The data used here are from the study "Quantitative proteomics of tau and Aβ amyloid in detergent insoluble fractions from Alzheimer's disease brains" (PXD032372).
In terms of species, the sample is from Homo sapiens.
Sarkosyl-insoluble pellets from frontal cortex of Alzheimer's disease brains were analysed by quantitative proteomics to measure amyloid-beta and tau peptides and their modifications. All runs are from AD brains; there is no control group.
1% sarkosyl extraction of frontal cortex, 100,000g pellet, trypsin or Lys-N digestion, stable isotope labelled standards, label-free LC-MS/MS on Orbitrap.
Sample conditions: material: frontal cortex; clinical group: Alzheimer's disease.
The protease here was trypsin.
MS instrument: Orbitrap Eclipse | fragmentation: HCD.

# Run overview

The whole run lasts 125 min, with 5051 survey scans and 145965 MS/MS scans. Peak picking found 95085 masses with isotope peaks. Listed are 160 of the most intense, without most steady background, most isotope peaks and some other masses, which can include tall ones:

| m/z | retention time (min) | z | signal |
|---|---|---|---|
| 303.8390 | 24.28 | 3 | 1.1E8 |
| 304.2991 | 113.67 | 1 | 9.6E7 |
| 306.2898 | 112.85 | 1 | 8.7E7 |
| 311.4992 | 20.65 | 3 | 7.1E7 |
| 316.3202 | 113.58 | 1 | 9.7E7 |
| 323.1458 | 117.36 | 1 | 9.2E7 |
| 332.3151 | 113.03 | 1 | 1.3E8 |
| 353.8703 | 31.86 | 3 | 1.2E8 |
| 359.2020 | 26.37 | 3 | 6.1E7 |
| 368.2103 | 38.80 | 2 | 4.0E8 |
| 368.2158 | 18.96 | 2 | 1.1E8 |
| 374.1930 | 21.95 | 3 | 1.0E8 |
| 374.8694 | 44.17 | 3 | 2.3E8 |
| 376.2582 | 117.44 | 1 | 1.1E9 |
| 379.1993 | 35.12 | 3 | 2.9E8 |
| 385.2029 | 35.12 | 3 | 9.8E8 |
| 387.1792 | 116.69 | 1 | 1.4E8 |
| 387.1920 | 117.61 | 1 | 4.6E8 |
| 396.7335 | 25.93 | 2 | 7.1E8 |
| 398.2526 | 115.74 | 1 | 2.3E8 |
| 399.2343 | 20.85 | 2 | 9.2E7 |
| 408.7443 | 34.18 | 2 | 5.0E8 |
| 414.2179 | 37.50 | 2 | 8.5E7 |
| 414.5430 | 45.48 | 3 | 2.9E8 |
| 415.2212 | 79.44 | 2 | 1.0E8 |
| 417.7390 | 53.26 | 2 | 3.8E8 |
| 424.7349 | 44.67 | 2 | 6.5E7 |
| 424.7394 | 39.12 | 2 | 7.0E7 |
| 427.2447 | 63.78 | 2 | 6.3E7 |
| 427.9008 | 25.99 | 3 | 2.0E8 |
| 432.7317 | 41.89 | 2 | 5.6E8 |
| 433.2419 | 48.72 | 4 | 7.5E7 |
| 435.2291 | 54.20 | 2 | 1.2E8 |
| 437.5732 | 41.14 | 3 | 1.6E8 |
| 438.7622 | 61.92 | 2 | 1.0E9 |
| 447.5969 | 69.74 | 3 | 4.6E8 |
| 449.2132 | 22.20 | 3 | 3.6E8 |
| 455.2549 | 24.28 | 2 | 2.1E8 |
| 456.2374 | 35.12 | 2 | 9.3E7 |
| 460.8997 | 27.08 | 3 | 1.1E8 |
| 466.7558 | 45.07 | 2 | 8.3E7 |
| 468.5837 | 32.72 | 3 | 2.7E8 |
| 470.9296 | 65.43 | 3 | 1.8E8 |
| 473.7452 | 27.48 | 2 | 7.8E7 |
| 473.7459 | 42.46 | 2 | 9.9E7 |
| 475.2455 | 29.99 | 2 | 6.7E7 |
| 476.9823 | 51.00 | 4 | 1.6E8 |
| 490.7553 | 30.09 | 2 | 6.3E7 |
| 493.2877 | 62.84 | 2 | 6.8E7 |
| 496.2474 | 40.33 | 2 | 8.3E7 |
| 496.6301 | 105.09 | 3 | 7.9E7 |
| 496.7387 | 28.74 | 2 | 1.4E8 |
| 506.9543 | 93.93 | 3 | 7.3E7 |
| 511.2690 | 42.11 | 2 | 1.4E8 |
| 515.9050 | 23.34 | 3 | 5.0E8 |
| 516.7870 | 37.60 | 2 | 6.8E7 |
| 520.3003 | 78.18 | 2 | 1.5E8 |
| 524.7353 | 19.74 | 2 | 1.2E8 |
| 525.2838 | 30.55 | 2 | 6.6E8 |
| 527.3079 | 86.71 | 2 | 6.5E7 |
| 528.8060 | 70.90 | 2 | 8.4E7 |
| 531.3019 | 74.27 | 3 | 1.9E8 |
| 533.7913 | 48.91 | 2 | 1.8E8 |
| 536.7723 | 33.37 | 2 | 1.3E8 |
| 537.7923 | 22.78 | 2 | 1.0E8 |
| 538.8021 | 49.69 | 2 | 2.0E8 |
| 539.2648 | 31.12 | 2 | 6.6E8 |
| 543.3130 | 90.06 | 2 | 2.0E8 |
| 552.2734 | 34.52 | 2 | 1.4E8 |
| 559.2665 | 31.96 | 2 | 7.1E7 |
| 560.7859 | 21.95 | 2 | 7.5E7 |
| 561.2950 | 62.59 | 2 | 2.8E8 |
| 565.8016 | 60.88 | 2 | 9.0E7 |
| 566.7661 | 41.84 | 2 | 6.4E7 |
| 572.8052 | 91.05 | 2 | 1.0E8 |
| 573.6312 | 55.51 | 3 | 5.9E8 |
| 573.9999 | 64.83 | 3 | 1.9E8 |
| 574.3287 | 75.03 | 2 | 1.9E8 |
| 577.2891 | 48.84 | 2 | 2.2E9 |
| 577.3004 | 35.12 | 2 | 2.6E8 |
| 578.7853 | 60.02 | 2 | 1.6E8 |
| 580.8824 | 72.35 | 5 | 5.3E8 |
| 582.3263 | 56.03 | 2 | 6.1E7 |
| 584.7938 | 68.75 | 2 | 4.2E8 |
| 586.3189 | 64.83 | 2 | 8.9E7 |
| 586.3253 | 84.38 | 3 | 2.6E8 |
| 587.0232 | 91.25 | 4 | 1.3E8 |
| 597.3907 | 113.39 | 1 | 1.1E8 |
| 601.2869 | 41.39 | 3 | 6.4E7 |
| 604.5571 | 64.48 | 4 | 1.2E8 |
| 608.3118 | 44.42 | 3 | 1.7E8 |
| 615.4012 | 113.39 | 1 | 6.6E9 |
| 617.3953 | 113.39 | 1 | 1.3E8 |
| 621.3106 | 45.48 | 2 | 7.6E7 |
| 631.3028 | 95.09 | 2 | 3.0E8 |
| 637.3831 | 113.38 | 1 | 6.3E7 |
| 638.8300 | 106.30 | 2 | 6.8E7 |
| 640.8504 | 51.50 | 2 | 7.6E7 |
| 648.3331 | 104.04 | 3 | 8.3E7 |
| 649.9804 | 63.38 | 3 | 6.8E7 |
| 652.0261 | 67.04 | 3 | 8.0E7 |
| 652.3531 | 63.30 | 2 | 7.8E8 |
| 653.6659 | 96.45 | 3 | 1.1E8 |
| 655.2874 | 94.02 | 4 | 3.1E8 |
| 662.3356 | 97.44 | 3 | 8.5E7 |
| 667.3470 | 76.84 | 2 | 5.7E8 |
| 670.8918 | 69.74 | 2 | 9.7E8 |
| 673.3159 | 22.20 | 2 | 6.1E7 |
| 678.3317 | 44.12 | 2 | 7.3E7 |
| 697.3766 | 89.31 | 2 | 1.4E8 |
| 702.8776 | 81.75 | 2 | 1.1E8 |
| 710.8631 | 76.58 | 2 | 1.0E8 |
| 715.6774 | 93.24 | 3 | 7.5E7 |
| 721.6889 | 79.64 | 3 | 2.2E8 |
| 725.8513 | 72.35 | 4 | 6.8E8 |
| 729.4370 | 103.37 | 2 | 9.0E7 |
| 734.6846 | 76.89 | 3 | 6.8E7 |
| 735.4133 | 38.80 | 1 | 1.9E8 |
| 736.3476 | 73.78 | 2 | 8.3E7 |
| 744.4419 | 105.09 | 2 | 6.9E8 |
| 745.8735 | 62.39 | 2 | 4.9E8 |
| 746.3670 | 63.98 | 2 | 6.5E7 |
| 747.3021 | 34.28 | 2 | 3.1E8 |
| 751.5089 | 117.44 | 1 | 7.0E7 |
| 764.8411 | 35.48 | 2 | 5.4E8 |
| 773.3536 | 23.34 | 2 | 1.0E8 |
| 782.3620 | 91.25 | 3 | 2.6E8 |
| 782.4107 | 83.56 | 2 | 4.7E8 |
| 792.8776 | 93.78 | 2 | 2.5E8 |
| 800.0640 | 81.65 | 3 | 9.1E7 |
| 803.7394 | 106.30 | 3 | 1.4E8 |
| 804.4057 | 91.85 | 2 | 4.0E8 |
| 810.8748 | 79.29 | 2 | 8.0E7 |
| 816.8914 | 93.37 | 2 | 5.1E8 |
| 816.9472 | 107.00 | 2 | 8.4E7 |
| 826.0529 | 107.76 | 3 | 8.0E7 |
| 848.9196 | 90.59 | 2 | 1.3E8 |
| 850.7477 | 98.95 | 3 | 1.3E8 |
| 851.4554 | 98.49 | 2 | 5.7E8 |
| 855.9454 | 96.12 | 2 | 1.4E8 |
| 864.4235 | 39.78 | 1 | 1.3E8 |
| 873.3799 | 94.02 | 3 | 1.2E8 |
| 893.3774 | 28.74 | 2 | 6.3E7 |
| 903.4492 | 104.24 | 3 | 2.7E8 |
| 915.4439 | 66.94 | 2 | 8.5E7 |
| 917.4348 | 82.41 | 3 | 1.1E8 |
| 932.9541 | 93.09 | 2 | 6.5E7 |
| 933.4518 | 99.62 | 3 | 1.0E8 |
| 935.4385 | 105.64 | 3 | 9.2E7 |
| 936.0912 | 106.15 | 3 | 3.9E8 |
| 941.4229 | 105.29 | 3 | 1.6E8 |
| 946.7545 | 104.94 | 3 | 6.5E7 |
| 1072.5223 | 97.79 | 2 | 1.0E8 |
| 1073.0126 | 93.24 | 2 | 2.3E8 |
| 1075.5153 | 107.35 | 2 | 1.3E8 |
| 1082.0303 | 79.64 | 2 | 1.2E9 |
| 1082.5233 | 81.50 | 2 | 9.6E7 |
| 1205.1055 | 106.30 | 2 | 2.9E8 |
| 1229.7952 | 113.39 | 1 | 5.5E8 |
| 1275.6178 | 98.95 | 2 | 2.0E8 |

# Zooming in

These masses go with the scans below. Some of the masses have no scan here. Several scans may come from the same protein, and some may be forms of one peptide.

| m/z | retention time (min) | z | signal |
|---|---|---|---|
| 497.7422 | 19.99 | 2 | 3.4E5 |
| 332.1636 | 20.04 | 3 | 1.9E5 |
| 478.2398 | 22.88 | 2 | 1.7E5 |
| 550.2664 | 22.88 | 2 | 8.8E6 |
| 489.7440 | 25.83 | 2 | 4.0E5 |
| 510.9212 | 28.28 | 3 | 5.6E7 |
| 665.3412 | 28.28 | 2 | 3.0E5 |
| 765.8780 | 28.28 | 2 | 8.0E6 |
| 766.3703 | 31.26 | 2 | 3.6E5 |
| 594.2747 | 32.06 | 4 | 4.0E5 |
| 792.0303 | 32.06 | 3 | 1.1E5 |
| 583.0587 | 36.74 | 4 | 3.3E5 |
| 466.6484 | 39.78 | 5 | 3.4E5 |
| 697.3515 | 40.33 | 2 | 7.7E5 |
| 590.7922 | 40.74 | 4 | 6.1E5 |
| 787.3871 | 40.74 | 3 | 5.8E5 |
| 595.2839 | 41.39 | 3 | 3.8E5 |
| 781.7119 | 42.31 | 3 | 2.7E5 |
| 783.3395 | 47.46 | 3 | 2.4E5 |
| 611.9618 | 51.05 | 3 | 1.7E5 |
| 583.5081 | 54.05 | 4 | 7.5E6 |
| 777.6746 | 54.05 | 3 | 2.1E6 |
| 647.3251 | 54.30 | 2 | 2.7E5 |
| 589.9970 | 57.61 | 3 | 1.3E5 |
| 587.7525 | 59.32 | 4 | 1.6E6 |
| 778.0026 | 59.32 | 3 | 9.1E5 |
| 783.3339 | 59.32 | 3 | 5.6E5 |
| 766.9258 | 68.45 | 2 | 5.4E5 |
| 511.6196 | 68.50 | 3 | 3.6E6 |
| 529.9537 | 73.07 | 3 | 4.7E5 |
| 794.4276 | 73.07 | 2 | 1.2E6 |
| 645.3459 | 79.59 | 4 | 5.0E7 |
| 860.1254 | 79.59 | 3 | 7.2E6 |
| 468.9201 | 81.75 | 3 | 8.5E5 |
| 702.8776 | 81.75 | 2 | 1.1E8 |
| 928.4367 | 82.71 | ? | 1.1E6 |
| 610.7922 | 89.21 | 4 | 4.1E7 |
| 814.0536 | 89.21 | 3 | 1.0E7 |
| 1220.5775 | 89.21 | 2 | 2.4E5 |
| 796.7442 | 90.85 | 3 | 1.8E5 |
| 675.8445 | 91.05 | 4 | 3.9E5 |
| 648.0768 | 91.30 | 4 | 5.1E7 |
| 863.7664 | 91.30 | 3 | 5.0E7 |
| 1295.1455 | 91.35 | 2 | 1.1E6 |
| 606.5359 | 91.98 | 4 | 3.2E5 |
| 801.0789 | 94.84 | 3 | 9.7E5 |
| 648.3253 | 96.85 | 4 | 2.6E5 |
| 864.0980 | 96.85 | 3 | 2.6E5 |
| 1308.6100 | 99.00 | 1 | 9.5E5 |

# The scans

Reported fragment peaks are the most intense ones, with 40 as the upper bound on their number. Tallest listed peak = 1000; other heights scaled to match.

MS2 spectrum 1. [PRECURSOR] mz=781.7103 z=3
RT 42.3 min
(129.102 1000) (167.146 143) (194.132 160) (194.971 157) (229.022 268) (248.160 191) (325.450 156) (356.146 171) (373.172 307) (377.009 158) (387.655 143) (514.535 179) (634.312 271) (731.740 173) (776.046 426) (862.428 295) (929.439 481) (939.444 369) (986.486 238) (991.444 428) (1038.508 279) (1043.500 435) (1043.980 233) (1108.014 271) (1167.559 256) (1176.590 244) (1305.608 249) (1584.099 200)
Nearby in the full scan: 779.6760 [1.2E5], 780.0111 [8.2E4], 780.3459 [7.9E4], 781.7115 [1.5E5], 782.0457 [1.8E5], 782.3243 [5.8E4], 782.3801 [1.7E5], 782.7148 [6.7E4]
What each peak is:
ion	m/z
y2	248.160
y5	634.312
y7	862.428
y8	991.444
y10	1176.590
y11	1305.608
y17^2	929.439
y19^2	1043.500
y20^2	1108.014
b3	373.172
b9	939.444
b10	1038.508
b11	1167.559
y1-H2O	129.102
b3-NH3	356.146
prec-NH3^3	776.046
ID: KEDIAVN(-nh3)GEVEGKEEVEQETK
Probability correct: 0.70
Alternatives: something else (0.30)

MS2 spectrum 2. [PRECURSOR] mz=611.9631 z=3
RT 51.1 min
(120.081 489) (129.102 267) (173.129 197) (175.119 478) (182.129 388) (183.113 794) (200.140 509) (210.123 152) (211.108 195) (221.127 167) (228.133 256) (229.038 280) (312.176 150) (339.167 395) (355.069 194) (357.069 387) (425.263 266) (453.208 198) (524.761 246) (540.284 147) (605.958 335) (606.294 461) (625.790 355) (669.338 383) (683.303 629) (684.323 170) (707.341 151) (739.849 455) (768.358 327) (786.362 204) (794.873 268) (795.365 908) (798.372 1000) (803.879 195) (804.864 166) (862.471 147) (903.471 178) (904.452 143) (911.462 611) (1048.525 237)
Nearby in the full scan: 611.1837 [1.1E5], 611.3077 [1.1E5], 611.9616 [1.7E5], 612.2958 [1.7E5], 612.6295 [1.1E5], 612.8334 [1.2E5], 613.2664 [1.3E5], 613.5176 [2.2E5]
What each peak is:
ion	m/z
y1	175.119
y2	312.176
y3	425.263
y4	540.284
y5	669.338
y6	798.372
y7	911.462
y8	1048.525
y8^2	524.761
y10^2	625.790
y11^2	683.303
y12^2	739.849
y13^2	803.879
b2	228.133
b7	786.362
y13-H2O^2	794.873
y13-NH3^2	795.365
b2-H2O	210.123
b2-NH3	211.108
b3-NH3	339.167
b7-H2O	768.358
b8-H2O^2	453.208
a2	200.140
prec-H2O^3	605.958
prec-NH3^3	606.294
ID: QVQLDSDHLEEDIHR
Probability correct: 0.99

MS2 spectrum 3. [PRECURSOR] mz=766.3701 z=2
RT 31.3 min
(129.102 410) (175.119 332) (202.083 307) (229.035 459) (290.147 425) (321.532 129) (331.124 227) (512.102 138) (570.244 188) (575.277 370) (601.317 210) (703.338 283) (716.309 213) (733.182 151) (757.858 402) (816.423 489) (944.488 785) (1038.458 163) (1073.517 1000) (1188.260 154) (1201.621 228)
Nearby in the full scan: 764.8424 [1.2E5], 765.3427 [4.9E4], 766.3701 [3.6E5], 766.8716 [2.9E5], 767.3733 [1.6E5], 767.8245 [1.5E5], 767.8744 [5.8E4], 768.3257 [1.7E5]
What each peak is:
ion	m/z
y1	175.119
y2	290.147
y5	575.277
y6	703.338
y7	816.423
y8	944.488
y9	1073.517
y10	1201.621
y10^2	601.317
b2	202.083
b3	331.124
b6	716.309
b5-H2O	570.244
prec-NH3^2	757.858
ID: SNEKEQLQGLN(deam)DR
Probability correct: 0.99

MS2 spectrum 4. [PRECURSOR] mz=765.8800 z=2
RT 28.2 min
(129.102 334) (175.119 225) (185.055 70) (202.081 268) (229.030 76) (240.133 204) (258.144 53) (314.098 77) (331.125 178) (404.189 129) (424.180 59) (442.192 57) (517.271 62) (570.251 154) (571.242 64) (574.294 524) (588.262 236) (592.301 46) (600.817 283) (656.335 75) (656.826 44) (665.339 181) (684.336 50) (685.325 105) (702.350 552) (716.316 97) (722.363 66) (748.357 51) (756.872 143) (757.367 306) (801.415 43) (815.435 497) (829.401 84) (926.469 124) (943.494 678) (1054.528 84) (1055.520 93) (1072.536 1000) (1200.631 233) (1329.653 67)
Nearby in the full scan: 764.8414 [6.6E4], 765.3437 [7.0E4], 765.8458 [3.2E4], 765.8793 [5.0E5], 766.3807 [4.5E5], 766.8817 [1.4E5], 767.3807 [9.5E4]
Compared with scan 3, this peptide measures about 0.98 Da lighter. Shared peaks include scan 3's b2, b3, b6 and y1. Shifted by that mass: that scan's y5 to 574.294, y6 to 702.350, y7 to 815.435, y8 to 943.494, y9 to 1072.536.
What each peak is:
ion	m/z
y1	175.119
y3	404.189
y4	517.271
y5	574.294
y6	702.350
y7	815.435
y8	943.494
y9	1072.536
y10	1200.631
y10^2	600.817
y11^2	665.339
y12^2	722.363
b2	202.081
b3	331.125
b5	588.262
b6	716.316
b7	829.401
y6-H2O	684.336
y6-NH3	685.325
y8-NH3	926.469
y9-H2O	1054.528
y9-NH3	1055.520
y10-NH3^2	592.301
y11-H2O^2	656.335
y11-NH3^2	656.826
b2-NH3	185.055
b3-NH3	314.098
b4-NH3	442.192
b5-H2O	570.251
prec-H2O^2	756.872
prec-NH3^2	757.367
int EK-H2O	240.133
int EK	258.144
ID: SNEKEQLQGLNDR
Probability correct: 0.99

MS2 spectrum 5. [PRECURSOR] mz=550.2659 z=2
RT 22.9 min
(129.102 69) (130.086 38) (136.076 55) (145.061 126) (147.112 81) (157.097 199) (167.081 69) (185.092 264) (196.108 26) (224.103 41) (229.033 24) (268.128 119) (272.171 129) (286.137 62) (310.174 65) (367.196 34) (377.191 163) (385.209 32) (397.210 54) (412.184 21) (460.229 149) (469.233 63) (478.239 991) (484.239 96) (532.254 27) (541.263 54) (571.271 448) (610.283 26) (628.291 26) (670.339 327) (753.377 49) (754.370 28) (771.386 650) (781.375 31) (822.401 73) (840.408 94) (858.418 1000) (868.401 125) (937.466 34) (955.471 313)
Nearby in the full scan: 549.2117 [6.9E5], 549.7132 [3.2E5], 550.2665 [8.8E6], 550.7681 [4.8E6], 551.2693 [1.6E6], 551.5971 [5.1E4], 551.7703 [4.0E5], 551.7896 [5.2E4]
What each peak is:
ion	m/z
y1	147.112
y2	310.174
y3	397.210
y4	484.239
y5	571.271
y5^2	286.137
y6	670.339
y7	771.386
y8	858.418
y9	955.471
y9^2	478.239
b2	145.061
y1-H2O	129.102
y1-NH3	130.086
y7-H2O	753.377
y7-H2O^2	377.191
y8-H2O	840.408
y9-H2O	937.466
y9-H2O^2	469.233
b3-H2O	224.103
b5-H2O	412.184
prec-H2O^2	541.263
int SP-CO	157.097
int SP-H2O	167.081
int SP	185.092
int PSTV	385.209
imm(Y)	136.076
ID: GSPSTVSSSYK
Probability correct: 0.99

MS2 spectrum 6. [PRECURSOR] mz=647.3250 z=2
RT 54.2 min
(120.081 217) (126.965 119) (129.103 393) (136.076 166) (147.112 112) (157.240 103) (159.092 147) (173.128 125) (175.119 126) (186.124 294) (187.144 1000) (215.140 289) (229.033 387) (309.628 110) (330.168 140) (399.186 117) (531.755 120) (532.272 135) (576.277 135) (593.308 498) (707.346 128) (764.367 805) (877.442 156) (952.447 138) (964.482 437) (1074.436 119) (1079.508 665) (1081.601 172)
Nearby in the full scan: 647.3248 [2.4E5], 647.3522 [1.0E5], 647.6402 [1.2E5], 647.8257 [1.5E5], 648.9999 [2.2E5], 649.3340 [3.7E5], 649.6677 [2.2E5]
What each peak is:
ion	m/z
y1	175.119
y5	593.308
y6	707.346
y7	764.367
y8	877.442
y9	964.482
y10	1079.508
b2	215.140
b3	330.168
y5-NH3	576.277
b4-H2O	399.186
a2	187.144
imm(Y)	136.076
ID: TLDSLGNPSAYR
Probability correct: 0.99

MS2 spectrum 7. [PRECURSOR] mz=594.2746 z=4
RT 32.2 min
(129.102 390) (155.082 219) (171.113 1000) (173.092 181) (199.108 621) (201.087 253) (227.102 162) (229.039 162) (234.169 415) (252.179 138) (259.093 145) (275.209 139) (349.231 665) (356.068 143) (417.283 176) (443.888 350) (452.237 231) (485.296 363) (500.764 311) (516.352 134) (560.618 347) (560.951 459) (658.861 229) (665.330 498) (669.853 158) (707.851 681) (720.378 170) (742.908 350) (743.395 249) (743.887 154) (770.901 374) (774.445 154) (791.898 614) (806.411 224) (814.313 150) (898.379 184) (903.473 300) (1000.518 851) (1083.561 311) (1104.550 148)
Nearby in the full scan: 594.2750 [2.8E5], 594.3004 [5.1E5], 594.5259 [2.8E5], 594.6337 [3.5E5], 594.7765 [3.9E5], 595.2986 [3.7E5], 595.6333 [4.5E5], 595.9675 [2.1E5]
What each peak is:
ion	m/z
y2	275.209
y4	417.283
y5	516.352
y7	774.445
y8	903.473
y8^2	452.237
y12^2	665.330
y12^3	443.888
b2	201.087
y1-H2O	129.102
b8-H2O	898.379
a2	173.092
ID: EAAEEKEEEPEAEEEEVAAKK
Probability correct: 0.90

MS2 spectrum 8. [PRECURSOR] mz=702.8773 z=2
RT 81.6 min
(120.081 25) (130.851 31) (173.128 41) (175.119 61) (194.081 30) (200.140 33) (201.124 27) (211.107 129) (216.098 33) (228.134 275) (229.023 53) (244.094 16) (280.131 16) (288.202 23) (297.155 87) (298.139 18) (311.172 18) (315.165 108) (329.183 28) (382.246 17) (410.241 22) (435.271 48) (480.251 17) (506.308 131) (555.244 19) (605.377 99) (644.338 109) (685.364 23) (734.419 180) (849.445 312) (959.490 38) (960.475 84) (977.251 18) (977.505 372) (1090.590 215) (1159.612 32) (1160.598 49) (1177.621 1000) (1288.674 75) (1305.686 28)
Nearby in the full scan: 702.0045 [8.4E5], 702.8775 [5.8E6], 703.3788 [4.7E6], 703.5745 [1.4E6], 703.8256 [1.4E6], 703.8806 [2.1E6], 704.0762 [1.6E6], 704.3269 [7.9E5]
What each peak is:
ion	m/z
y1	175.119
y2	288.202
y3	435.271
y4	506.308
y5	605.377
y6	734.419
y7	849.445
y8	977.505
y9	1090.590
y10	1177.621
y11	1305.686
b2	228.134
b3	315.165
y8-H2O	959.490
y8-NH3	960.475
y8-H2O^2	480.251
y10-H2O	1159.612
y10-NH3	1160.598
y11-H2O^2	644.338
b2-NH3	211.107
b3-H2O	297.155
b3-NH3	298.139
b4-H2O	410.241
a2	200.140
int SL-CO	173.128
int SL	201.124
int QS	216.098
int QD	244.094
int QSL-H2O	311.172
int QSL	329.183
imm(F)	120.081
ID: VQSLQDEVAFLR
Probability correct: 0.99

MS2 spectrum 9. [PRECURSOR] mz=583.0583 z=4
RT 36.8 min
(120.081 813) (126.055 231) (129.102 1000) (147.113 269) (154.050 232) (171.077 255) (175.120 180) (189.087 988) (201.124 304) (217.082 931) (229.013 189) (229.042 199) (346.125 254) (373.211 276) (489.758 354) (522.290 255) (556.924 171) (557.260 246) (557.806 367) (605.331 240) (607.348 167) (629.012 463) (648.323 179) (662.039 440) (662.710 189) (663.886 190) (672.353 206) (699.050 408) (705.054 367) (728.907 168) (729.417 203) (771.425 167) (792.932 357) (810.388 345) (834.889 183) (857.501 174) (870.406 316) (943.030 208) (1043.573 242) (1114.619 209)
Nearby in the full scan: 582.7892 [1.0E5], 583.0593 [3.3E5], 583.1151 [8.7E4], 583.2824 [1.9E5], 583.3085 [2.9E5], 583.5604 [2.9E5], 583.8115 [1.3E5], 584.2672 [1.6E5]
What each peak is:
ion	m/z
y1	147.113
y3	373.211
y6	729.417
y7	857.501
y9	1043.573
y9^2	522.290
y10	1114.619
y10^2	557.806
y11^2	607.348
y12^2	663.886
y14^2	792.932
y16^3	605.331
y17^2	943.030
y17^3	629.012
y18^3	662.039
y19^3	705.054
b2	217.082
b3	346.125
y1-H2O	129.102
a2	189.087
ID: SEEVATKEELVADAKVEKPEK
Probability correct: 0.99

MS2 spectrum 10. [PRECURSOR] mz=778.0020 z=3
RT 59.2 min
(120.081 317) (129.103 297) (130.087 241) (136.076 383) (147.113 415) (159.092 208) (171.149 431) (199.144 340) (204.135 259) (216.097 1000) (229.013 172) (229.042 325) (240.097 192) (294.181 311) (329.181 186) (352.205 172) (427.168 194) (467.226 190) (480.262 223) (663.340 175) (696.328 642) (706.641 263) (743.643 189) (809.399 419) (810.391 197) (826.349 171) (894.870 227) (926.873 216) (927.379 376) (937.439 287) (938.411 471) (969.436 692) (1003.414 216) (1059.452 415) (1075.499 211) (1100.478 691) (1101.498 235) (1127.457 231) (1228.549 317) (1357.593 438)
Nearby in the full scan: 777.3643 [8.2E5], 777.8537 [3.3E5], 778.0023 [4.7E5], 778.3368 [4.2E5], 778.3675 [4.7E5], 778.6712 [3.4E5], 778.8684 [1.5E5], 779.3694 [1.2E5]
What each peak is:
ion	m/z
y1	147.113
y2	294.181
y3	480.262
y7	937.439
b2	216.097
b3	329.181
b10	1127.457
b16^2	926.873
y1-H2O	129.103
y1-NH3	130.087
int LESH	467.226
imm(F)	120.081
imm(W)	159.092
b16^2+i	927.379
ID: SQLESHSDQN(deam)MHQAEEWFK
Probability correct: 0.80
Alternatives: SQLESHSDQ(deam)NMHQAEEWFK (0.05); something else (0.15)

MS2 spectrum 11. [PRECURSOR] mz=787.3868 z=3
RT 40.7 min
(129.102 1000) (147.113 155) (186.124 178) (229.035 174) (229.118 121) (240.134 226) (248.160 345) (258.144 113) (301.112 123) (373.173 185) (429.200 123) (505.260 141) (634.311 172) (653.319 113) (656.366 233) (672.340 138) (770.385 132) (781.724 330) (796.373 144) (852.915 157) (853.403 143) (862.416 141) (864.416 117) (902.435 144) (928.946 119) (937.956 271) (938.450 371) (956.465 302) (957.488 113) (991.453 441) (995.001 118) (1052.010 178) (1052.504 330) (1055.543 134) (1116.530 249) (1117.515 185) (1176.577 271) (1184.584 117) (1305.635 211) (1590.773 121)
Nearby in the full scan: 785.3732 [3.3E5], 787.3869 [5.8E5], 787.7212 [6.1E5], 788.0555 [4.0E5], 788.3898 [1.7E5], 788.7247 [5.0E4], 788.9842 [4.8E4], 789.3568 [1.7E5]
What each peak is:
ion	m/z
y1	147.113
y2	248.160
y4	505.260
y5	634.311
y7	862.416
y8	991.453
y10	1176.577
y11	1305.635
y11^2	653.319
y14	1590.773
y15^2	852.915
y16^2	902.435
y17^2	937.956
y19^2	1052.010
y20^2	1116.530
b2	258.144
b3	373.173
b6	656.366
b9	956.465
b10	1055.543
b11	1184.584
y1-H2O	129.102
y17-H2O^2	928.946
b2-H2O	240.134
b9-H2O	938.450
prec-NH3^3	781.724
int GK	186.124
int DI	229.118
int NGE	301.112
int EDIA	429.200
y19^2+i	1052.504
ID: KEDIAVNGEVEGKEEVEQETK
Probability correct: 0.99

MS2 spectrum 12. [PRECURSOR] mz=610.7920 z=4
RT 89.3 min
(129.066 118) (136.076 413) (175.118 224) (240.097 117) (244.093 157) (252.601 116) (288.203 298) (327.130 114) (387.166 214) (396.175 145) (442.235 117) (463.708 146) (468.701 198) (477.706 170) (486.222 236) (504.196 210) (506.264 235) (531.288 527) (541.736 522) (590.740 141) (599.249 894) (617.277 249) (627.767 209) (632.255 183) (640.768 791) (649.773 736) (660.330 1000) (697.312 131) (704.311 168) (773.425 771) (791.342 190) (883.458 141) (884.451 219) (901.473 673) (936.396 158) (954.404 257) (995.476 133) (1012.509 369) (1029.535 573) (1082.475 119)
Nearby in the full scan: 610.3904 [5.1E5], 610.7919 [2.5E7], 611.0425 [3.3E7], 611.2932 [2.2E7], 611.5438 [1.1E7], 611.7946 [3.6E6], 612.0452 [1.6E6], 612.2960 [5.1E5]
What each peak is:
ion	m/z
y1	175.118
y2	288.203
y4	531.288
y5	660.330
y7	901.473
y8	1029.535
b4	504.196
b4^2	252.601
b5	617.277
b6	704.311
b7	791.342
b7^2	396.175
b8	954.404
b8^2	477.706
b9^2	541.736
b10^2	599.249
b11^2	649.773
y7-H2O	883.458
y7-NH3	884.451
y7-H2O^2	442.235
y8-NH3	1012.509
y8-H2O^2	506.264
b7-H2O^2	387.166
b8-H2O	936.396
b8-H2O^2	468.701
b10-NH3^2	590.740
b11-H2O^2	640.768
b12-H2O^2	697.312
int QD	244.093
int LENE	486.222
imm(Y)	136.076
ID: HNHDLSSYQDTIQQLENELR
Probability correct: 0.99

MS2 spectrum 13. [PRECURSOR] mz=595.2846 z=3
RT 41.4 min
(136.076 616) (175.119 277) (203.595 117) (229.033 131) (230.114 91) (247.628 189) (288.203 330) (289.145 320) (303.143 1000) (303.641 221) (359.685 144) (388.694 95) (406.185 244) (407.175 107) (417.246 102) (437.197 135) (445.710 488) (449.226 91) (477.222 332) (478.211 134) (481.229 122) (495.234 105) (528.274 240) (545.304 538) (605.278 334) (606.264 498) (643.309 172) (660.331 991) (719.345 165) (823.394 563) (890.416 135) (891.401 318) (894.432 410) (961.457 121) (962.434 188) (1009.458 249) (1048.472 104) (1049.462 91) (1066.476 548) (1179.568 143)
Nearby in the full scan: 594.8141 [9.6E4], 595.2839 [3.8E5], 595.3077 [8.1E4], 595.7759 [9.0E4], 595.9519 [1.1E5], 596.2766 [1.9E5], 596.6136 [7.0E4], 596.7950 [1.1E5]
What each peak is:
ion	m/z
y1	175.119
y2	288.203
y3	417.246
y4	545.304
y5	660.331
y6	823.394
y7	894.432
y8	1009.458
y9	1066.476
y10	1179.568
b4	406.185
b4^2	203.595
b5	477.222
b6	605.278
b6^2	303.143
b7^2	359.685
b9	890.416
b9^2	445.710
b10	961.457
b10^2	481.229
y4-NH3	528.274
y5-NH3	643.309
y9-H2O	1048.472
y9-NH3	1049.462
b9-NH3^2	437.197
a5	449.226
imm(Y)	136.076
ID: QAS(-h2o)HAQLGDAYDQEIR
Probability correct: 0.70
Alternatives: something else (0.30)

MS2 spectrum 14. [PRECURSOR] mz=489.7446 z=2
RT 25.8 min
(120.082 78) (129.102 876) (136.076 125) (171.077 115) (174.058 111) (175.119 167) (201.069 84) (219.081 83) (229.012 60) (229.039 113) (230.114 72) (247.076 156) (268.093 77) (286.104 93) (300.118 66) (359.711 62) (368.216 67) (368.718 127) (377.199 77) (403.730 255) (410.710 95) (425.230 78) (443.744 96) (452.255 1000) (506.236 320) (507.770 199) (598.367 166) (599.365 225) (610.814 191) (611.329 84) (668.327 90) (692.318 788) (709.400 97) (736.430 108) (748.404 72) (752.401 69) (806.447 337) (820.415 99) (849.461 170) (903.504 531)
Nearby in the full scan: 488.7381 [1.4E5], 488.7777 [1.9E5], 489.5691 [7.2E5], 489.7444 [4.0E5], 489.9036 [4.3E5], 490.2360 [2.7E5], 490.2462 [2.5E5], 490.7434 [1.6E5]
What each peak is:
ion	m/z
y1	175.119
y3	377.199
y4	506.236
y5	692.318
y6	820.415
y6^2	410.710
ID: GTKWEMAR
Probability correct: 0.98

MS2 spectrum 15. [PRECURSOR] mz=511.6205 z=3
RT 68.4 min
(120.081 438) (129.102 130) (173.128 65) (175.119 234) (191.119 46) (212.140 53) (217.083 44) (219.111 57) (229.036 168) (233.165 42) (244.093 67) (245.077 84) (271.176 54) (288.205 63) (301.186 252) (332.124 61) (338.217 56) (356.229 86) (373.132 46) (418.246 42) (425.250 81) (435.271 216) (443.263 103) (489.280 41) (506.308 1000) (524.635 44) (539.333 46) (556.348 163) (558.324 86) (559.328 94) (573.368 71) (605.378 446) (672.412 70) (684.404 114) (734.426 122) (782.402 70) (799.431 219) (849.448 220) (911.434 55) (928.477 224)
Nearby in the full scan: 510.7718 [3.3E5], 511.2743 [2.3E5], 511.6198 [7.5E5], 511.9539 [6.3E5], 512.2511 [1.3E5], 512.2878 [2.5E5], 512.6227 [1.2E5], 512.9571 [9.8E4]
Against scan 8, this peptide measures about 128.10 Da heavier. The peaks in common include scan 8's y1, y2, y3, y4, y5, y6 and y7. Shifted by that mass: that scan's b2 to 356.229 (b3 here), b3 to 443.263 (b4 here).
What each peak is:
ion	m/z
y1	175.119
y2	288.205
y3	435.271
y4	506.308
y5	605.378
y6	734.426
y7	849.448
b3	356.229
b4	443.263
b5	556.348
b6	684.404
b7	799.431
b8	928.477
y2-NH3	271.176
y3-NH3	418.246
y4-NH3	489.280
b3-H2O	338.217
b4-H2O	425.250
b7-NH3	782.402
int AF-CO	191.119
int DE-CO	217.083
int AF	219.111
int QD	244.093
int DE	245.077
imm(F)	120.081
ID: KVQSLQDEVAFLR
Probability correct: 0.99

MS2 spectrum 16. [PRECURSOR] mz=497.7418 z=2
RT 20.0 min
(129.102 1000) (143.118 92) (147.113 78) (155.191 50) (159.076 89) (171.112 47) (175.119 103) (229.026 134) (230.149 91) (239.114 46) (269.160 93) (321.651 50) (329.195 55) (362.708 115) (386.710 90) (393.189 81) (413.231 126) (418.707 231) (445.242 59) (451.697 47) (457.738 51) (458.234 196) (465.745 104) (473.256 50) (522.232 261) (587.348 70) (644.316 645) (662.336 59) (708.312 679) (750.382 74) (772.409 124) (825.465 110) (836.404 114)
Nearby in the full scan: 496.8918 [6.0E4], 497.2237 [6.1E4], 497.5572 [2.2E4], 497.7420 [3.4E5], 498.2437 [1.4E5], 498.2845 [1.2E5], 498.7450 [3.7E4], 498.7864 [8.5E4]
Relative to scan 14, the neutral mass is about 15.99 Da heavier. The peaks in common include that scan's y1. Shifted by that mass, divided by the ion's charge: scan 14's y3 to 393.189, y4 to 522.232, y5 to 708.312, y6 to 836.404, y6^2 to 418.707.
What each peak is:
ion	m/z
y1	175.119
y3	393.189
y4	522.232
y5	708.312
y6	836.404
y6^2	418.707
b2	159.076
b4	473.256
y4-CH4SO	458.234
y5-CH4SO	644.316
y6-CH4SO	772.409
y6-CH4SO^2	386.710
b3-H2O	269.160
prec-CH4SO^2	465.745
ID: GTKWEM(ox)AR
Probability correct: 0.99

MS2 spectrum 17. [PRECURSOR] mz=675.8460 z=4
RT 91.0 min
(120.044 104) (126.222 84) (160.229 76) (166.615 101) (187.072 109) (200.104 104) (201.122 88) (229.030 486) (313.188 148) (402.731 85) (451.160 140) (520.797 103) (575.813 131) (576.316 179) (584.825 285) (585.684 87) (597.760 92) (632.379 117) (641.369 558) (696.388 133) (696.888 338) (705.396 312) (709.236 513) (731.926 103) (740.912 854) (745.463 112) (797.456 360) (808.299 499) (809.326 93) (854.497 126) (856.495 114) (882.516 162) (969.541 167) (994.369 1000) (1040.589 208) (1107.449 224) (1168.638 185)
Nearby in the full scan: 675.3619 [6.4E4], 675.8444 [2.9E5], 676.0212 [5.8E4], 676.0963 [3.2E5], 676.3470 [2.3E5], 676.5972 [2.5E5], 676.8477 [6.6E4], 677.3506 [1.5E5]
What each peak is:
ion	m/z
y5	632.379
y6	745.463
y7	882.516
y8	969.541
y9	1040.589
y9^2	520.797
y10	1168.638
y10^2	584.825
y11^2	641.369
y12^2	705.396
y13^2	740.912
y14^2	797.456
b4	451.160
b6	709.236
b7	808.299
b9	994.369
b10	1107.449
y10-H2O^2	575.813
y10-NH3^2	576.316
y12-H2O^2	696.388
y12-NH3^2	696.888
int AD	187.072
int AQ	200.104
int TV	201.122
int LAQ	313.188
ID: SN(-nh3)HEEEVADLLAQIQASHITVERK
Probability correct: 0.70
Alternatives: something else (0.30)

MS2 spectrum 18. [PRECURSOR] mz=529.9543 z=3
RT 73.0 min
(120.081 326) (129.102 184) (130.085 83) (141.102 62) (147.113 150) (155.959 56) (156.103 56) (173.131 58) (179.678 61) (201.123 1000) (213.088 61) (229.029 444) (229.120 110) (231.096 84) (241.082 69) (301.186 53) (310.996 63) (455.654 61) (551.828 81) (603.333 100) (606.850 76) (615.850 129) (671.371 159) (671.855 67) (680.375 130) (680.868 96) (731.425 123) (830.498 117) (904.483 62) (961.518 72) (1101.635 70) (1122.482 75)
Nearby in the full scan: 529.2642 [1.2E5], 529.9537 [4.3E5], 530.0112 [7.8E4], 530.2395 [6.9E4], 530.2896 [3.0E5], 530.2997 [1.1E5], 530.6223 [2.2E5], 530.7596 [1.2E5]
What each peak is:
ion	m/z
y1	147.113
y5	603.333
y6	731.425
y7	830.498
y10	1101.635
y11^2	615.850
y12^2	680.375
b2	229.120
y1-H2O	129.102
y1-NH3	130.085
y11-H2O^2	606.850
y12-H2O^2	671.371
y12-NH3^2	671.855
a2	201.123
ID: DIEEASLVKVELDK
Probability correct: 0.99

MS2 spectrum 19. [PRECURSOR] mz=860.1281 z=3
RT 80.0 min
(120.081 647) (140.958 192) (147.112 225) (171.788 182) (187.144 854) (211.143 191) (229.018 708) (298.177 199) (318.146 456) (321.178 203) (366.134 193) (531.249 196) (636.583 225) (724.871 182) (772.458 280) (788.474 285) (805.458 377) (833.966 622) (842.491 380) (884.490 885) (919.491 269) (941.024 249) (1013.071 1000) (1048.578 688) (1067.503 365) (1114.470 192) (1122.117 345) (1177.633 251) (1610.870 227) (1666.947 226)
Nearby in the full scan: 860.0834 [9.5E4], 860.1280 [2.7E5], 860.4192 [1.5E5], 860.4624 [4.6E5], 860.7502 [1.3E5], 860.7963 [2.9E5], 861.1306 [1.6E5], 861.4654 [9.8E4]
What each peak is:
ion	m/z
y1	147.112
y3	321.178
y8	842.491
y14^2	805.458
y15	1666.947
y15^2	833.966
y16^2	884.490
y17^2	941.024
y19^2	1013.071
y20^2	1048.578
y21^2	1122.117
b3-H2O	318.146
int PL	211.143
imm(F)	120.081
ID: FSTFAGSITGPLYTHRPPITISSK
Probability correct: 0.90

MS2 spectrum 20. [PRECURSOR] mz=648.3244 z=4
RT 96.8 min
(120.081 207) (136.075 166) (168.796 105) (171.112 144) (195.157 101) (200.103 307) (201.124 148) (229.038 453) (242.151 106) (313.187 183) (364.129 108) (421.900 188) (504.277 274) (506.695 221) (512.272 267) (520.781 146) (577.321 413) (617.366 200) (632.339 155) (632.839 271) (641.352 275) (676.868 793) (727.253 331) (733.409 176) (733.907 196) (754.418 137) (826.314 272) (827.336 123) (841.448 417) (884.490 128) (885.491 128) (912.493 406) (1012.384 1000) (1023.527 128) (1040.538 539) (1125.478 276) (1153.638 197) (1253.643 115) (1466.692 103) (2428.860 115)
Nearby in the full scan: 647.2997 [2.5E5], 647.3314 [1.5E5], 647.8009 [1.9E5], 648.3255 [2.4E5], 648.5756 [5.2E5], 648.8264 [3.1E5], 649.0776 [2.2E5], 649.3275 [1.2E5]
What each peak is:
ion	m/z
y4	504.277
y5	617.366
y6	754.418
y7	841.448
y8	912.493
y9	1040.538
y9^2	520.781
y10	1153.638
y10^2	577.321
y11^2	641.352
y12^2	676.868
y13^2	733.409
b6	727.253
b6^2	364.129
b7	826.314
b9	1012.384
b9^2	506.695
b10	1125.478
y9-NH3	1023.527
y9-NH3^2	512.272
y11-H2O^2	632.339
y11-NH3^2	632.839
int VA	171.112
int AQ	200.103
int TV	201.124
int QI	242.151
int LAQ	313.187
y13^2+i	733.907
ID: SN(deam)HEEEVADLLAQIQASHITVER
Probability correct: 0.90

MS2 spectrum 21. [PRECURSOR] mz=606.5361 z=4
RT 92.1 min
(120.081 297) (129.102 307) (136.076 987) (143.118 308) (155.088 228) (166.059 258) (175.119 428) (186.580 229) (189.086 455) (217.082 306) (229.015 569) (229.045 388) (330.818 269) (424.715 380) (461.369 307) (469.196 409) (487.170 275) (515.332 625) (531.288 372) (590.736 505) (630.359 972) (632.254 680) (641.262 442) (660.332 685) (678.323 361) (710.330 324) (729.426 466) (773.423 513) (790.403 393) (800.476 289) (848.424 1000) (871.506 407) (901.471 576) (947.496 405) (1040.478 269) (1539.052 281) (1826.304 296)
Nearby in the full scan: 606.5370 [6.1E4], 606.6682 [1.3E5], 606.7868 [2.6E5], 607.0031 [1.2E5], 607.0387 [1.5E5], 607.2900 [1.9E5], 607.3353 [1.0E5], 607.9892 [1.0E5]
What each peak is:
ion	m/z
y1	175.119
y4	531.288
y5	660.332
y6	773.423
y7	901.471
b4	487.170
b8^2	469.196
b10^2	590.736
b11^2	641.262
b11-H2O^2	632.254
imm(Y)	136.076
ID: HN(-nh3)HDLSSYQDTIQQLENELR
Probability correct: 0.35
Alternatives: something else (0.65)

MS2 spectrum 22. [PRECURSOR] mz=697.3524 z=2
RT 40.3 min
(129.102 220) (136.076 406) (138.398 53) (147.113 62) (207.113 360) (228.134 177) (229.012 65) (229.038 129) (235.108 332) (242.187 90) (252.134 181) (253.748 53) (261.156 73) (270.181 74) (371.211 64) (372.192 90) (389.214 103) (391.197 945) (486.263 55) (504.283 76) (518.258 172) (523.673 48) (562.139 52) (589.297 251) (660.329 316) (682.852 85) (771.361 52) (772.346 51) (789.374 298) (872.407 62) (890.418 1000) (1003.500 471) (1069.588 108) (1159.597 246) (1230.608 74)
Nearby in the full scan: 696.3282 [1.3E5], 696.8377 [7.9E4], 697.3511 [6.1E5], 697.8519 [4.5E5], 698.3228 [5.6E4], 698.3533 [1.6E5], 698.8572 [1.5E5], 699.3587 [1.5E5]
What each peak is:
ion	m/z
y1	147.113
y2	261.156
y3	389.214
y4	518.258
y5	589.297
y6	660.329
y7	789.374
y8	890.418
y9	1003.500
y10	1159.597
b2	235.108
b3	391.197
b4	504.283
y1-H2O	129.102
y3-NH3	372.192
y7-H2O	771.361
y7-NH3	772.346
y8-H2O	872.407
a2	207.113
int AK(fo)	228.134
int K(fo)L-CO	242.187
int K(fo)L	270.181
imm(Y)	136.076
ID: YAK(fo)LTEAAEQNK
Probability correct: 0.90

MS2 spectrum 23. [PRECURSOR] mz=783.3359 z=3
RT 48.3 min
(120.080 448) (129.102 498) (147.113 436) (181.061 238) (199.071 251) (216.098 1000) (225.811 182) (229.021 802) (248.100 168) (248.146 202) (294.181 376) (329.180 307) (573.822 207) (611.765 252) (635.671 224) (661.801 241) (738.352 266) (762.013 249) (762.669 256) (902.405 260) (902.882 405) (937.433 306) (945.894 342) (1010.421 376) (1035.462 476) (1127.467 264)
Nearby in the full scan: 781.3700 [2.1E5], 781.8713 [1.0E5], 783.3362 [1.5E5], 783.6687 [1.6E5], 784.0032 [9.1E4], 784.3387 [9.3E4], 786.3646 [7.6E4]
What each peak is:
ion	m/z
y1	147.113
y2	294.181
y5	738.352
y7	937.433
y15^2	945.894
y16^2	1010.421
b2	216.098
b3	329.180
b10	1127.467
y1-H2O	129.102
b2-NH3	199.071
imm(F)	120.080
ID: SQLESHSDQN(deam)M(ox)HQAEEWFK
Probability correct: 0.80
Alternatives: SQLESHSDQ(deam)NM(ox)HQAEEWFK (0.05); something else (0.15)

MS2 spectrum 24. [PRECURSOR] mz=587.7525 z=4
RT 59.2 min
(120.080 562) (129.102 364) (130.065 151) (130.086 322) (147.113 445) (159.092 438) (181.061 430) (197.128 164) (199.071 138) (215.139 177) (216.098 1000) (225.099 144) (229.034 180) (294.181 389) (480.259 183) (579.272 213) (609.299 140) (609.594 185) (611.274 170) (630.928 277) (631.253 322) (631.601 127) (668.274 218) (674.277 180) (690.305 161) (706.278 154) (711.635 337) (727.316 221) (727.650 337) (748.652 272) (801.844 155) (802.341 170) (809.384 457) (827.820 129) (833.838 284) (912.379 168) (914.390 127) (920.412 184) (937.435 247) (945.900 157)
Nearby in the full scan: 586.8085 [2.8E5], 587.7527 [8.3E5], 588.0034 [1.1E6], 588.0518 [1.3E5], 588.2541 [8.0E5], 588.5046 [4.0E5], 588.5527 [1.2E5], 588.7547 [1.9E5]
What each peak is:
ion	m/z
y1	147.113
y2	294.181
y3	480.259
y4	609.299
y6	809.384
y7	937.435
y9^2	611.274
y13^2	833.838
y15^2	945.900
y15^3	630.928
y17^3	711.635
b2	216.098
b12^2	706.278
y1-H2O	129.102
y1-NH3	130.086
y7-NH3	920.412
y9-CH4SO^2	579.272
y13-CH4SO^2	801.844
b2-NH3	199.071
int SH	225.099
imm(F)	120.080
imm(W)	159.092
y13-CH4SO^2+i	802.341
ID: SQLESHSDQN(deam)M(ox)HQAEEWFK
Probability correct: 0.85
Alternatives: SQLESHSDQ(deam)NM(ox)HQAEEWFK (0.10)

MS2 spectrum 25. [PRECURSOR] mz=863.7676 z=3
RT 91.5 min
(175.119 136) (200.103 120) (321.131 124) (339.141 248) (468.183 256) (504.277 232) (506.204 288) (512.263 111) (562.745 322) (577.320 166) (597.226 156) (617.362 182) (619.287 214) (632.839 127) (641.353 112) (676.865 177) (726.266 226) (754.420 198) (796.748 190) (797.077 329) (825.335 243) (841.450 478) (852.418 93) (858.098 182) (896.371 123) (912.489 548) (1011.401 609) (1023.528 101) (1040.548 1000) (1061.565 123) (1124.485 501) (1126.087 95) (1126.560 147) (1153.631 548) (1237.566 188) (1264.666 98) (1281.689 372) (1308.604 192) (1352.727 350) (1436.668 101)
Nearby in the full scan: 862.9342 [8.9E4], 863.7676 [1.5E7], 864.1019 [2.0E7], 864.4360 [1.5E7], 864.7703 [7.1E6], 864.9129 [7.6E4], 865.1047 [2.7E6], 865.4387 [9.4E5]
Compared with scan 20, the neutral mass is about 0.99 Da lighter. The peaks in common include scan 20's y6, y7, y8, y9, y10, y10^2, y11^2 and y12^2. Moved by the same mass, divided by the ion's charge: that scan's b6 to 726.266, b7 to 825.335, b9 to 1011.401, b9^2 to 506.204, b10 to 1124.485.
What each peak is:
ion	m/z
y1	175.119
y4	504.277
y5	617.362
y6	754.420
y7	841.450
y8	912.489
y9	1040.548
y10	1153.631
y10^2	577.320
y11	1281.689
y11^2	641.353
y12	1352.727
y12^2	676.865
y19^2	1061.565
y20^2	1126.087
y21^3	796.748
b3	339.141
b4	468.183
b5	597.226
b6	726.266
b7	825.335
b8	896.371
b9	1011.401
b9^2	506.204
b10	1124.485
b10^2	562.745
b11	1237.566
b11^2	619.287
b12	1308.604
b13	1436.668
y9-NH3	1023.528
y9-NH3^2	512.263
y11-NH3	1264.666
y11-NH3^2	632.839
b3-H2O	321.131
prec-NH3^3	858.098
int AQ	200.103
y21^3+i	797.077
ID: SNHEEEVADLLAQIQASHITVER
Probability correct: 0.99

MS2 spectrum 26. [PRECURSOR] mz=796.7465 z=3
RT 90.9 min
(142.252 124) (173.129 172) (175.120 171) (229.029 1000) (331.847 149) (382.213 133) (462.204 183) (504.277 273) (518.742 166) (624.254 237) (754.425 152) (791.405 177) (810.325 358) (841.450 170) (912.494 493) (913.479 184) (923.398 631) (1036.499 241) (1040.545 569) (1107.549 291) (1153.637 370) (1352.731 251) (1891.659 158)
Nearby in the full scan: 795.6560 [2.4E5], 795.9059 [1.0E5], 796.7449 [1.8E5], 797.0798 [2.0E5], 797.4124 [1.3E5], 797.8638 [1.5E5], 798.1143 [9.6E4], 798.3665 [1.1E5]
Compared with scan 25, the neutral mass is about 201.06 Da lighter. The peaks in common include that scan's y1, y4, y6, y7, y8, y9, y10 and y12. Shifted by that mass, divided by the ion's charge: scan 25's b9 to 810.325 (b7 here), b10^2 to 462.204 (b8^2 here), b11 to 1036.499 (b9 here), b11^2 to 518.742 (b9^2 here), b12 to 1107.549 (b10 here).
What each peak is:
ion	m/z
y1	175.120
y4	504.277
y6	754.425
y7	841.450
y8	912.494
y9	1040.545
y10	1153.637
y12	1352.731
b5	624.254
b7	810.325
b8	923.398
b8^2	462.204
b9	1036.499
b9^2	518.742
b10	1107.549
ID: HEEEVADLLAQIQASHITVER
Probability correct: 0.99

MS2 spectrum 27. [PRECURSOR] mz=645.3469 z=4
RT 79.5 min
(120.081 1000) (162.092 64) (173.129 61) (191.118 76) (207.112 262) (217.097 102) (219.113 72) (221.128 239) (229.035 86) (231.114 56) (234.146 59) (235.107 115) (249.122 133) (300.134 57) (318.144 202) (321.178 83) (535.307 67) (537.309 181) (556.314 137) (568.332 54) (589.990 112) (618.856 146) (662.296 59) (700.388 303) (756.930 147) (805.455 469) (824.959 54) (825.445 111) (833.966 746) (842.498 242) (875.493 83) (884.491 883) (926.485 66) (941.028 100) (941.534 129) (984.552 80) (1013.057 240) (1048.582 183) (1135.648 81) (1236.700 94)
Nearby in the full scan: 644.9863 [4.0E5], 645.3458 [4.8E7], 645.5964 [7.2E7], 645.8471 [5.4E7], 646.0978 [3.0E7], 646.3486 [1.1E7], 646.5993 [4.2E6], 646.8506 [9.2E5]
Same neutral mass as scan 19, in a different charge state and at about the same time. Recurring here: scan 19's y3, y8, y14^2, y15^2, y16^2, y17^2, y19^2 and y20^2.
What each peak is:
ion	m/z
y2	234.146
y3	321.178
y5	535.307
y8	842.498
y10	1135.648
y10^2	568.332
y11	1236.700
y11^2	618.856
y12^2	700.388
y13^2	756.930
y14^2	805.455
y14^3	537.309
y15^2	833.966
y15^3	556.314
y16^2	884.491
y16^3	589.990
y17^2	941.028
y18^2	984.552
y19^2	1013.057
y20^2	1048.582
b2	235.107
y15-H2O^2	824.959
y15-NH3^2	825.445
y16-H2O^2	875.493
b2-H2O	217.097
b3-H2O	318.144
a2	207.112
int FA-CO	191.118
int FA	219.113
int TF-CO	221.128
int TF-H2O	231.114
int TF	249.122
imm(F)	120.081
y17^2+i	941.534
ID: FSTFAGSITGPLYTHRPPITISSK
Probability correct: 0.99

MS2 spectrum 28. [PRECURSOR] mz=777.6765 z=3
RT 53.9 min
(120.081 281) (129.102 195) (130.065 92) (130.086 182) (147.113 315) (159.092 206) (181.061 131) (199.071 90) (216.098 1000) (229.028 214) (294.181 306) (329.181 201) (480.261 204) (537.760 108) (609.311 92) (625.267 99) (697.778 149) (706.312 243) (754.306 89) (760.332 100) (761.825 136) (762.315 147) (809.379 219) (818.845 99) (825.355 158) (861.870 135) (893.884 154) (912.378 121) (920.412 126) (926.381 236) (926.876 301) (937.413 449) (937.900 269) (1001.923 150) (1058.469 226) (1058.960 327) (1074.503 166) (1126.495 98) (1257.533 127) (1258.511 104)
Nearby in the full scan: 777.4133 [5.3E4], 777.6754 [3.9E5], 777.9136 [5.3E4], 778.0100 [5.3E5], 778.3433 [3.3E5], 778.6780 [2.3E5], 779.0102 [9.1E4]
Compared with scan 24, the neutral mass is about 16.97 Da lighter. The peaks in common include scan 24's b2, y1, y2, y3, y4 and y6. Shifted by that mass, divided by the ion's charge: scan 24's b12^2 to 697.778, y13^2 to 825.355, y15^2 to 937.413.
What each peak is:
ion	m/z
y1	147.113
y2	294.181
y3	480.261
y4	609.311
y6	809.379
y8	1074.503
y8^2	537.760
y13^2	825.355
y14^2	893.884
y15^2	937.413
y16^2	1001.923
y17^2	1058.469
b2	216.098
b3	329.181
b10	1126.495
b11	1257.533
b12^2	697.778
b13^2	761.825
b15^2	861.870
b16^2	926.381
y1-H2O	129.102
y1-NH3	130.086
y7-NH3	920.412
b2-NH3	199.071
imm(F)	120.081
imm(W)	159.092
b16^2+i	926.876
ID: SQLESHSDQNMHQAEEWFK
Probability correct: 0.99

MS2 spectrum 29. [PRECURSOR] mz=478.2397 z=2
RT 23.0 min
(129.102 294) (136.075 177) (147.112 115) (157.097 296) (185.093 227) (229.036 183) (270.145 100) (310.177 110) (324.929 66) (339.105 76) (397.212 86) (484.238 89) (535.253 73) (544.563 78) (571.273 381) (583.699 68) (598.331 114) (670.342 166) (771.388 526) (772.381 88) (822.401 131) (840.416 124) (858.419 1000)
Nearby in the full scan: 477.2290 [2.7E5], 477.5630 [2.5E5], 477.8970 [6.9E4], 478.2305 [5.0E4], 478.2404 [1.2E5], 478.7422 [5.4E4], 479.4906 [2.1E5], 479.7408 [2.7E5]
Relative to scan 5, the neutral mass is about 144.05 Da lighter. The two peak together, so the shorter may have broken off the longer in the ion source. Shared peaks include scan 5's y1, y2, y3, y4, y5, y6, y7 and y8.
What each peak is:
ion	m/z
y1	147.112
y2	310.177
y3	397.212
y4	484.238
y5	571.273
y6	670.342
y7	771.388
y8	858.419
b2	185.093
y1-H2O	129.102
y8-H2O	840.416
a2	157.097
imm(Y)	136.075
ID: PSTVSSSYK
Probability correct: 0.99

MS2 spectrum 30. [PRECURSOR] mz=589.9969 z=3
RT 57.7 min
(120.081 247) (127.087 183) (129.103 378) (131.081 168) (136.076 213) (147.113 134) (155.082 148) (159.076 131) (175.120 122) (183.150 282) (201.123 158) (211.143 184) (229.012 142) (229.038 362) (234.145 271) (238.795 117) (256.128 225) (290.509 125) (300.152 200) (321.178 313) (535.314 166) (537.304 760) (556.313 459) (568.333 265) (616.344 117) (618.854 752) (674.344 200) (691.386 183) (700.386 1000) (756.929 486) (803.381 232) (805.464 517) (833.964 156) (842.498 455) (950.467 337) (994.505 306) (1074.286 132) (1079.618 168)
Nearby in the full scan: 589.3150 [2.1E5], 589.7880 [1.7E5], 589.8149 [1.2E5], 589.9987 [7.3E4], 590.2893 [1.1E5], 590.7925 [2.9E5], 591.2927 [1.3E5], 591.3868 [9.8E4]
Relative to scan 27, the neutral mass is about 810.39 Da lighter. Recurring here: that scan's y10^2, y11^2, y12^2, y13^2, y14^2, y14^3, y15^2 and y15^3.
What each peak is:
ion	m/z
y1	147.113
y2	234.145
y3	321.178
y5	535.314
y8	842.498
y10^2	568.333
y11^2	618.854
y12^2	700.386
y13^2	756.929
y14^2	805.464
y14^3	537.304
y15^2	833.964
y15^3	556.313
b2	159.076
b3	256.128
y1-H2O	129.103
y12-H2O^2	691.386
a2	131.081
int GP-CO	127.087
int GP	155.082
int PL-CO	183.150
int IS	201.123
int PL	211.143
imm(Y)	136.076
ID: TGPLYTHRPPITISSK
Probability correct: 0.99

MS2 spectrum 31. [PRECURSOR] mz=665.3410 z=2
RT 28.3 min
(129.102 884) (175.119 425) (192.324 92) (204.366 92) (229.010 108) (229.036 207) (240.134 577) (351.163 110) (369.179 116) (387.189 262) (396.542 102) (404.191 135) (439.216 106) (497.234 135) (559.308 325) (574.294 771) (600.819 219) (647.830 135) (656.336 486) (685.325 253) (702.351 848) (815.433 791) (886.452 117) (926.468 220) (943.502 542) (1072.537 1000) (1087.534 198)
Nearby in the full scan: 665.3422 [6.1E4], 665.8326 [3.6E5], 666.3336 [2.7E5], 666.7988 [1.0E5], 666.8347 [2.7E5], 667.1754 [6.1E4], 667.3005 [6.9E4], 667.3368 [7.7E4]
Relative to scan 4, the neutral mass is about 201.08 Da lighter. The two peak together, so the shorter may have broken off the longer in the ion source. The peaks in common include that scan's y1, y3, y5, y6, y7, y8, y9 and y10^2. Moved by the same mass: scan 4's b5 to 387.189 (b3 here).
What each peak is:
ion	m/z
y1	175.119
y3	404.191
y5	574.294
y6	702.351
y7	815.433
y8	943.502
y9	1072.537
y10^2	600.819
b3	387.189
y6-NH3	685.325
y8-NH3	926.468
b2-H2O	240.134
b3-H2O	369.179
b4-H2O	497.234
prec-H2O^2	656.336
ID: EKEQLQGLNDR
Probability correct: 0.99

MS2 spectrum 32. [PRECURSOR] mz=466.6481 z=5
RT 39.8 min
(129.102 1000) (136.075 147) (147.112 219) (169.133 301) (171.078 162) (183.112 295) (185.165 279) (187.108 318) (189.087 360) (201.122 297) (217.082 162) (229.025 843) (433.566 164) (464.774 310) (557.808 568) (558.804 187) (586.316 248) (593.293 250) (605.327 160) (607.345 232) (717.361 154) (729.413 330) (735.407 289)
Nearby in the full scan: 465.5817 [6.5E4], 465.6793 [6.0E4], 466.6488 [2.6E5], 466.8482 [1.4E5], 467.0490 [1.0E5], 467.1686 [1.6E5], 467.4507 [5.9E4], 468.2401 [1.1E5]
Same neutral mass as scan 9, at another charge, but 3 min later. Recurring here: scan 9's b2, y1, y6, y10^2, y11^2 and y16^3.
What each peak is:
ion	m/z
y1	147.112
y3^2	187.108
y6	729.413
y8^2	464.774
y10^2	557.808
y11^2	607.345
y16^3	605.327
b2	217.082
y1-H2O	129.102
a2	189.087
ID: SEEVATKEELVADAKVEKPEK
Probability correct: 0.90

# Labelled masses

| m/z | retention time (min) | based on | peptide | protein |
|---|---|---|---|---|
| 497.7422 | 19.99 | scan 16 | GTKWEM(ox)AR | NEFM |
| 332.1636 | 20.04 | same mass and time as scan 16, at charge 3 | GTKWEM(ox)AR | NEFM |
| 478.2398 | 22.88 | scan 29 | PSTVSSSYK | NEFM |
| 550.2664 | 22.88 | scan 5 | GSPSTVSSSYK | NEFM |
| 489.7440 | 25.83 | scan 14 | GTKWEMAR | NEFM |
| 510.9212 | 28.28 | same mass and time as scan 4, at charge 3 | SNEKEQLQGLNDR | NEFM |
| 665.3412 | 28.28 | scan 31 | EKEQLQGLNDR | NEFM (or a close relative) |
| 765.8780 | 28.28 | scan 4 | SNEKEQLQGLNDR | NEFM |
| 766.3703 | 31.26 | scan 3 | SNEKEQLQGLN(deam)DR | NEFM |
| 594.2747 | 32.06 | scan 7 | EAAEEKEEEPEAEEEEVAAKK | NEFM |
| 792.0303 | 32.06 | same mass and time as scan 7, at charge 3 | EAAEEKEEEPEAEEEEVAAKK | NEFM |
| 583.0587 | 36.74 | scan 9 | SEEVATKEELVADAKVEKPEK | NEFM |
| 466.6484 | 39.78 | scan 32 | SEEVATKEELVADAKVEKPEK | NEFM |
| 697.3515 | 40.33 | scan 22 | YAK(fo)LTEAAEQNK | NEFM |
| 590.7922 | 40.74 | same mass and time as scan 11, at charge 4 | KEDIAVNGEVEGKEEVEQETK | NEFM |
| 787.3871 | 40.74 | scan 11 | KEDIAVNGEVEGKEEVEQETK | NEFM |
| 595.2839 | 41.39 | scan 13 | QAS(-h2o)HAQLGDAYDQEIR (uncertain) | NEFM, if the peptide is right |
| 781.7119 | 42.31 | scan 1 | KEDIAVN(-nh3)GEVEGKEEVEQETK (uncertain) | NEFM, if the peptide is right |
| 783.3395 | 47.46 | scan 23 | SQLESHSDQN(deam)M(ox)HQAEEWFK (site uncertain) | NEFM |
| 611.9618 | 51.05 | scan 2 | QVQLDSDHLEEDIHR | NEFM |
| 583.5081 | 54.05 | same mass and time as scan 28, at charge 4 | SQLESHSDQNMHQAEEWFK | NEFM |
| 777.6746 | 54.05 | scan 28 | SQLESHSDQNMHQAEEWFK | NEFM |
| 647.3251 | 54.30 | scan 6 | TLDSLGNPSAYR | NEFM |
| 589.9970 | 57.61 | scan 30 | TGPLYTHRPPITISSK | NEFM |
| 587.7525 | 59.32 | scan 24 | SQLESHSDQN(deam)M(ox)HQAEEWFK (site uncertain) | NEFM |
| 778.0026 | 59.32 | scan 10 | SQLESHSDQN(deam)MHQAEEWFK (site uncertain) | NEFM |
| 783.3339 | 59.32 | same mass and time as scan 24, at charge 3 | SQLESHSDQN(deam)M(ox)HQAEEWFK (site uncertain) | NEFM |
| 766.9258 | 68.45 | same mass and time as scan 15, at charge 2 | KVQSLQDEVAFLR | NEFM |
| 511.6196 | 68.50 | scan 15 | KVQSLQDEVAFLR | NEFM |
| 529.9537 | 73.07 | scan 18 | DIEEASLVKVELDK | NEFM |
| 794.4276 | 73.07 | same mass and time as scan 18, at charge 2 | DIEEASLVKVELDK | NEFM |
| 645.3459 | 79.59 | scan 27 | FSTFAGSITGPLYTHRPPITISSK | NEFM |
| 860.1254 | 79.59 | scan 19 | FSTFAGSITGPLYTHRPPITISSK | NEFM |
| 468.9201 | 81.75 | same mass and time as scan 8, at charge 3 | VQSLQDEVAFLR | NEFM |
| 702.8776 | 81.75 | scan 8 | VQSLQDEVAFLR | NEFM |
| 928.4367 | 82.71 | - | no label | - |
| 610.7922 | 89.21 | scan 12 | HNHDLSSYQDTIQQLENELR | NEFM |
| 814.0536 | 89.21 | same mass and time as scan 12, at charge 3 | HNHDLSSYQDTIQQLENELR | NEFM |
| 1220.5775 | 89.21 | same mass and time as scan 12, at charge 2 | HNHDLSSYQDTIQQLENELR | NEFM |
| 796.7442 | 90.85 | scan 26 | HEEEVADLLAQIQASHITVER | NEFM |
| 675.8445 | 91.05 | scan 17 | SN(-nh3)HEEEVADLLAQIQASHITVERK (uncertain) | NEFM, if the peptide is right |
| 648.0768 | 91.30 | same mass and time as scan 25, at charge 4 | SNHEEEVADLLAQIQASHITVER | NEFM |
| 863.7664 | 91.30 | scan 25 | SNHEEEVADLLAQIQASHITVER | NEFM |
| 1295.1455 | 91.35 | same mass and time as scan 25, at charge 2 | SNHEEEVADLLAQIQASHITVER | NEFM |
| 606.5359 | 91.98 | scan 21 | HN(-nh3)HDLSSYQDTIQQLENELR (only a guess) | NEFM, if the peptide is right |
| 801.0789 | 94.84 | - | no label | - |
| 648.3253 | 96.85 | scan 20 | SN(deam)HEEEVADLLAQIQASHITVER | NEFM |
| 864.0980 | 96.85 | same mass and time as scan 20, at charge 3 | SN(deam)HEEEVADLLAQIQASHITVER | NEFM |
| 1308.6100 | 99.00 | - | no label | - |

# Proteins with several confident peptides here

- Scans 2, 3, 4, 5, 6, 7, 8, 9, 10, 11, 12, 14, 15, 16, 18, 19, 20, 22, 23, 24, 25, 26, 27, 28, 29, 30, 31 and 32: 20 peptides of Neurofilament medium polypeptide (NEFM, P07197). These scans cover residues 4-15, 43-53, 99-111, 170-184, 209-258, 275-293, 296-307, 352-379, 412-435, 490-510, 592-612 and 797-817 of its 916 residues. 1 of the peptides could also come from a close relative. Scans 1, 13, 17 and 21 may belong here too.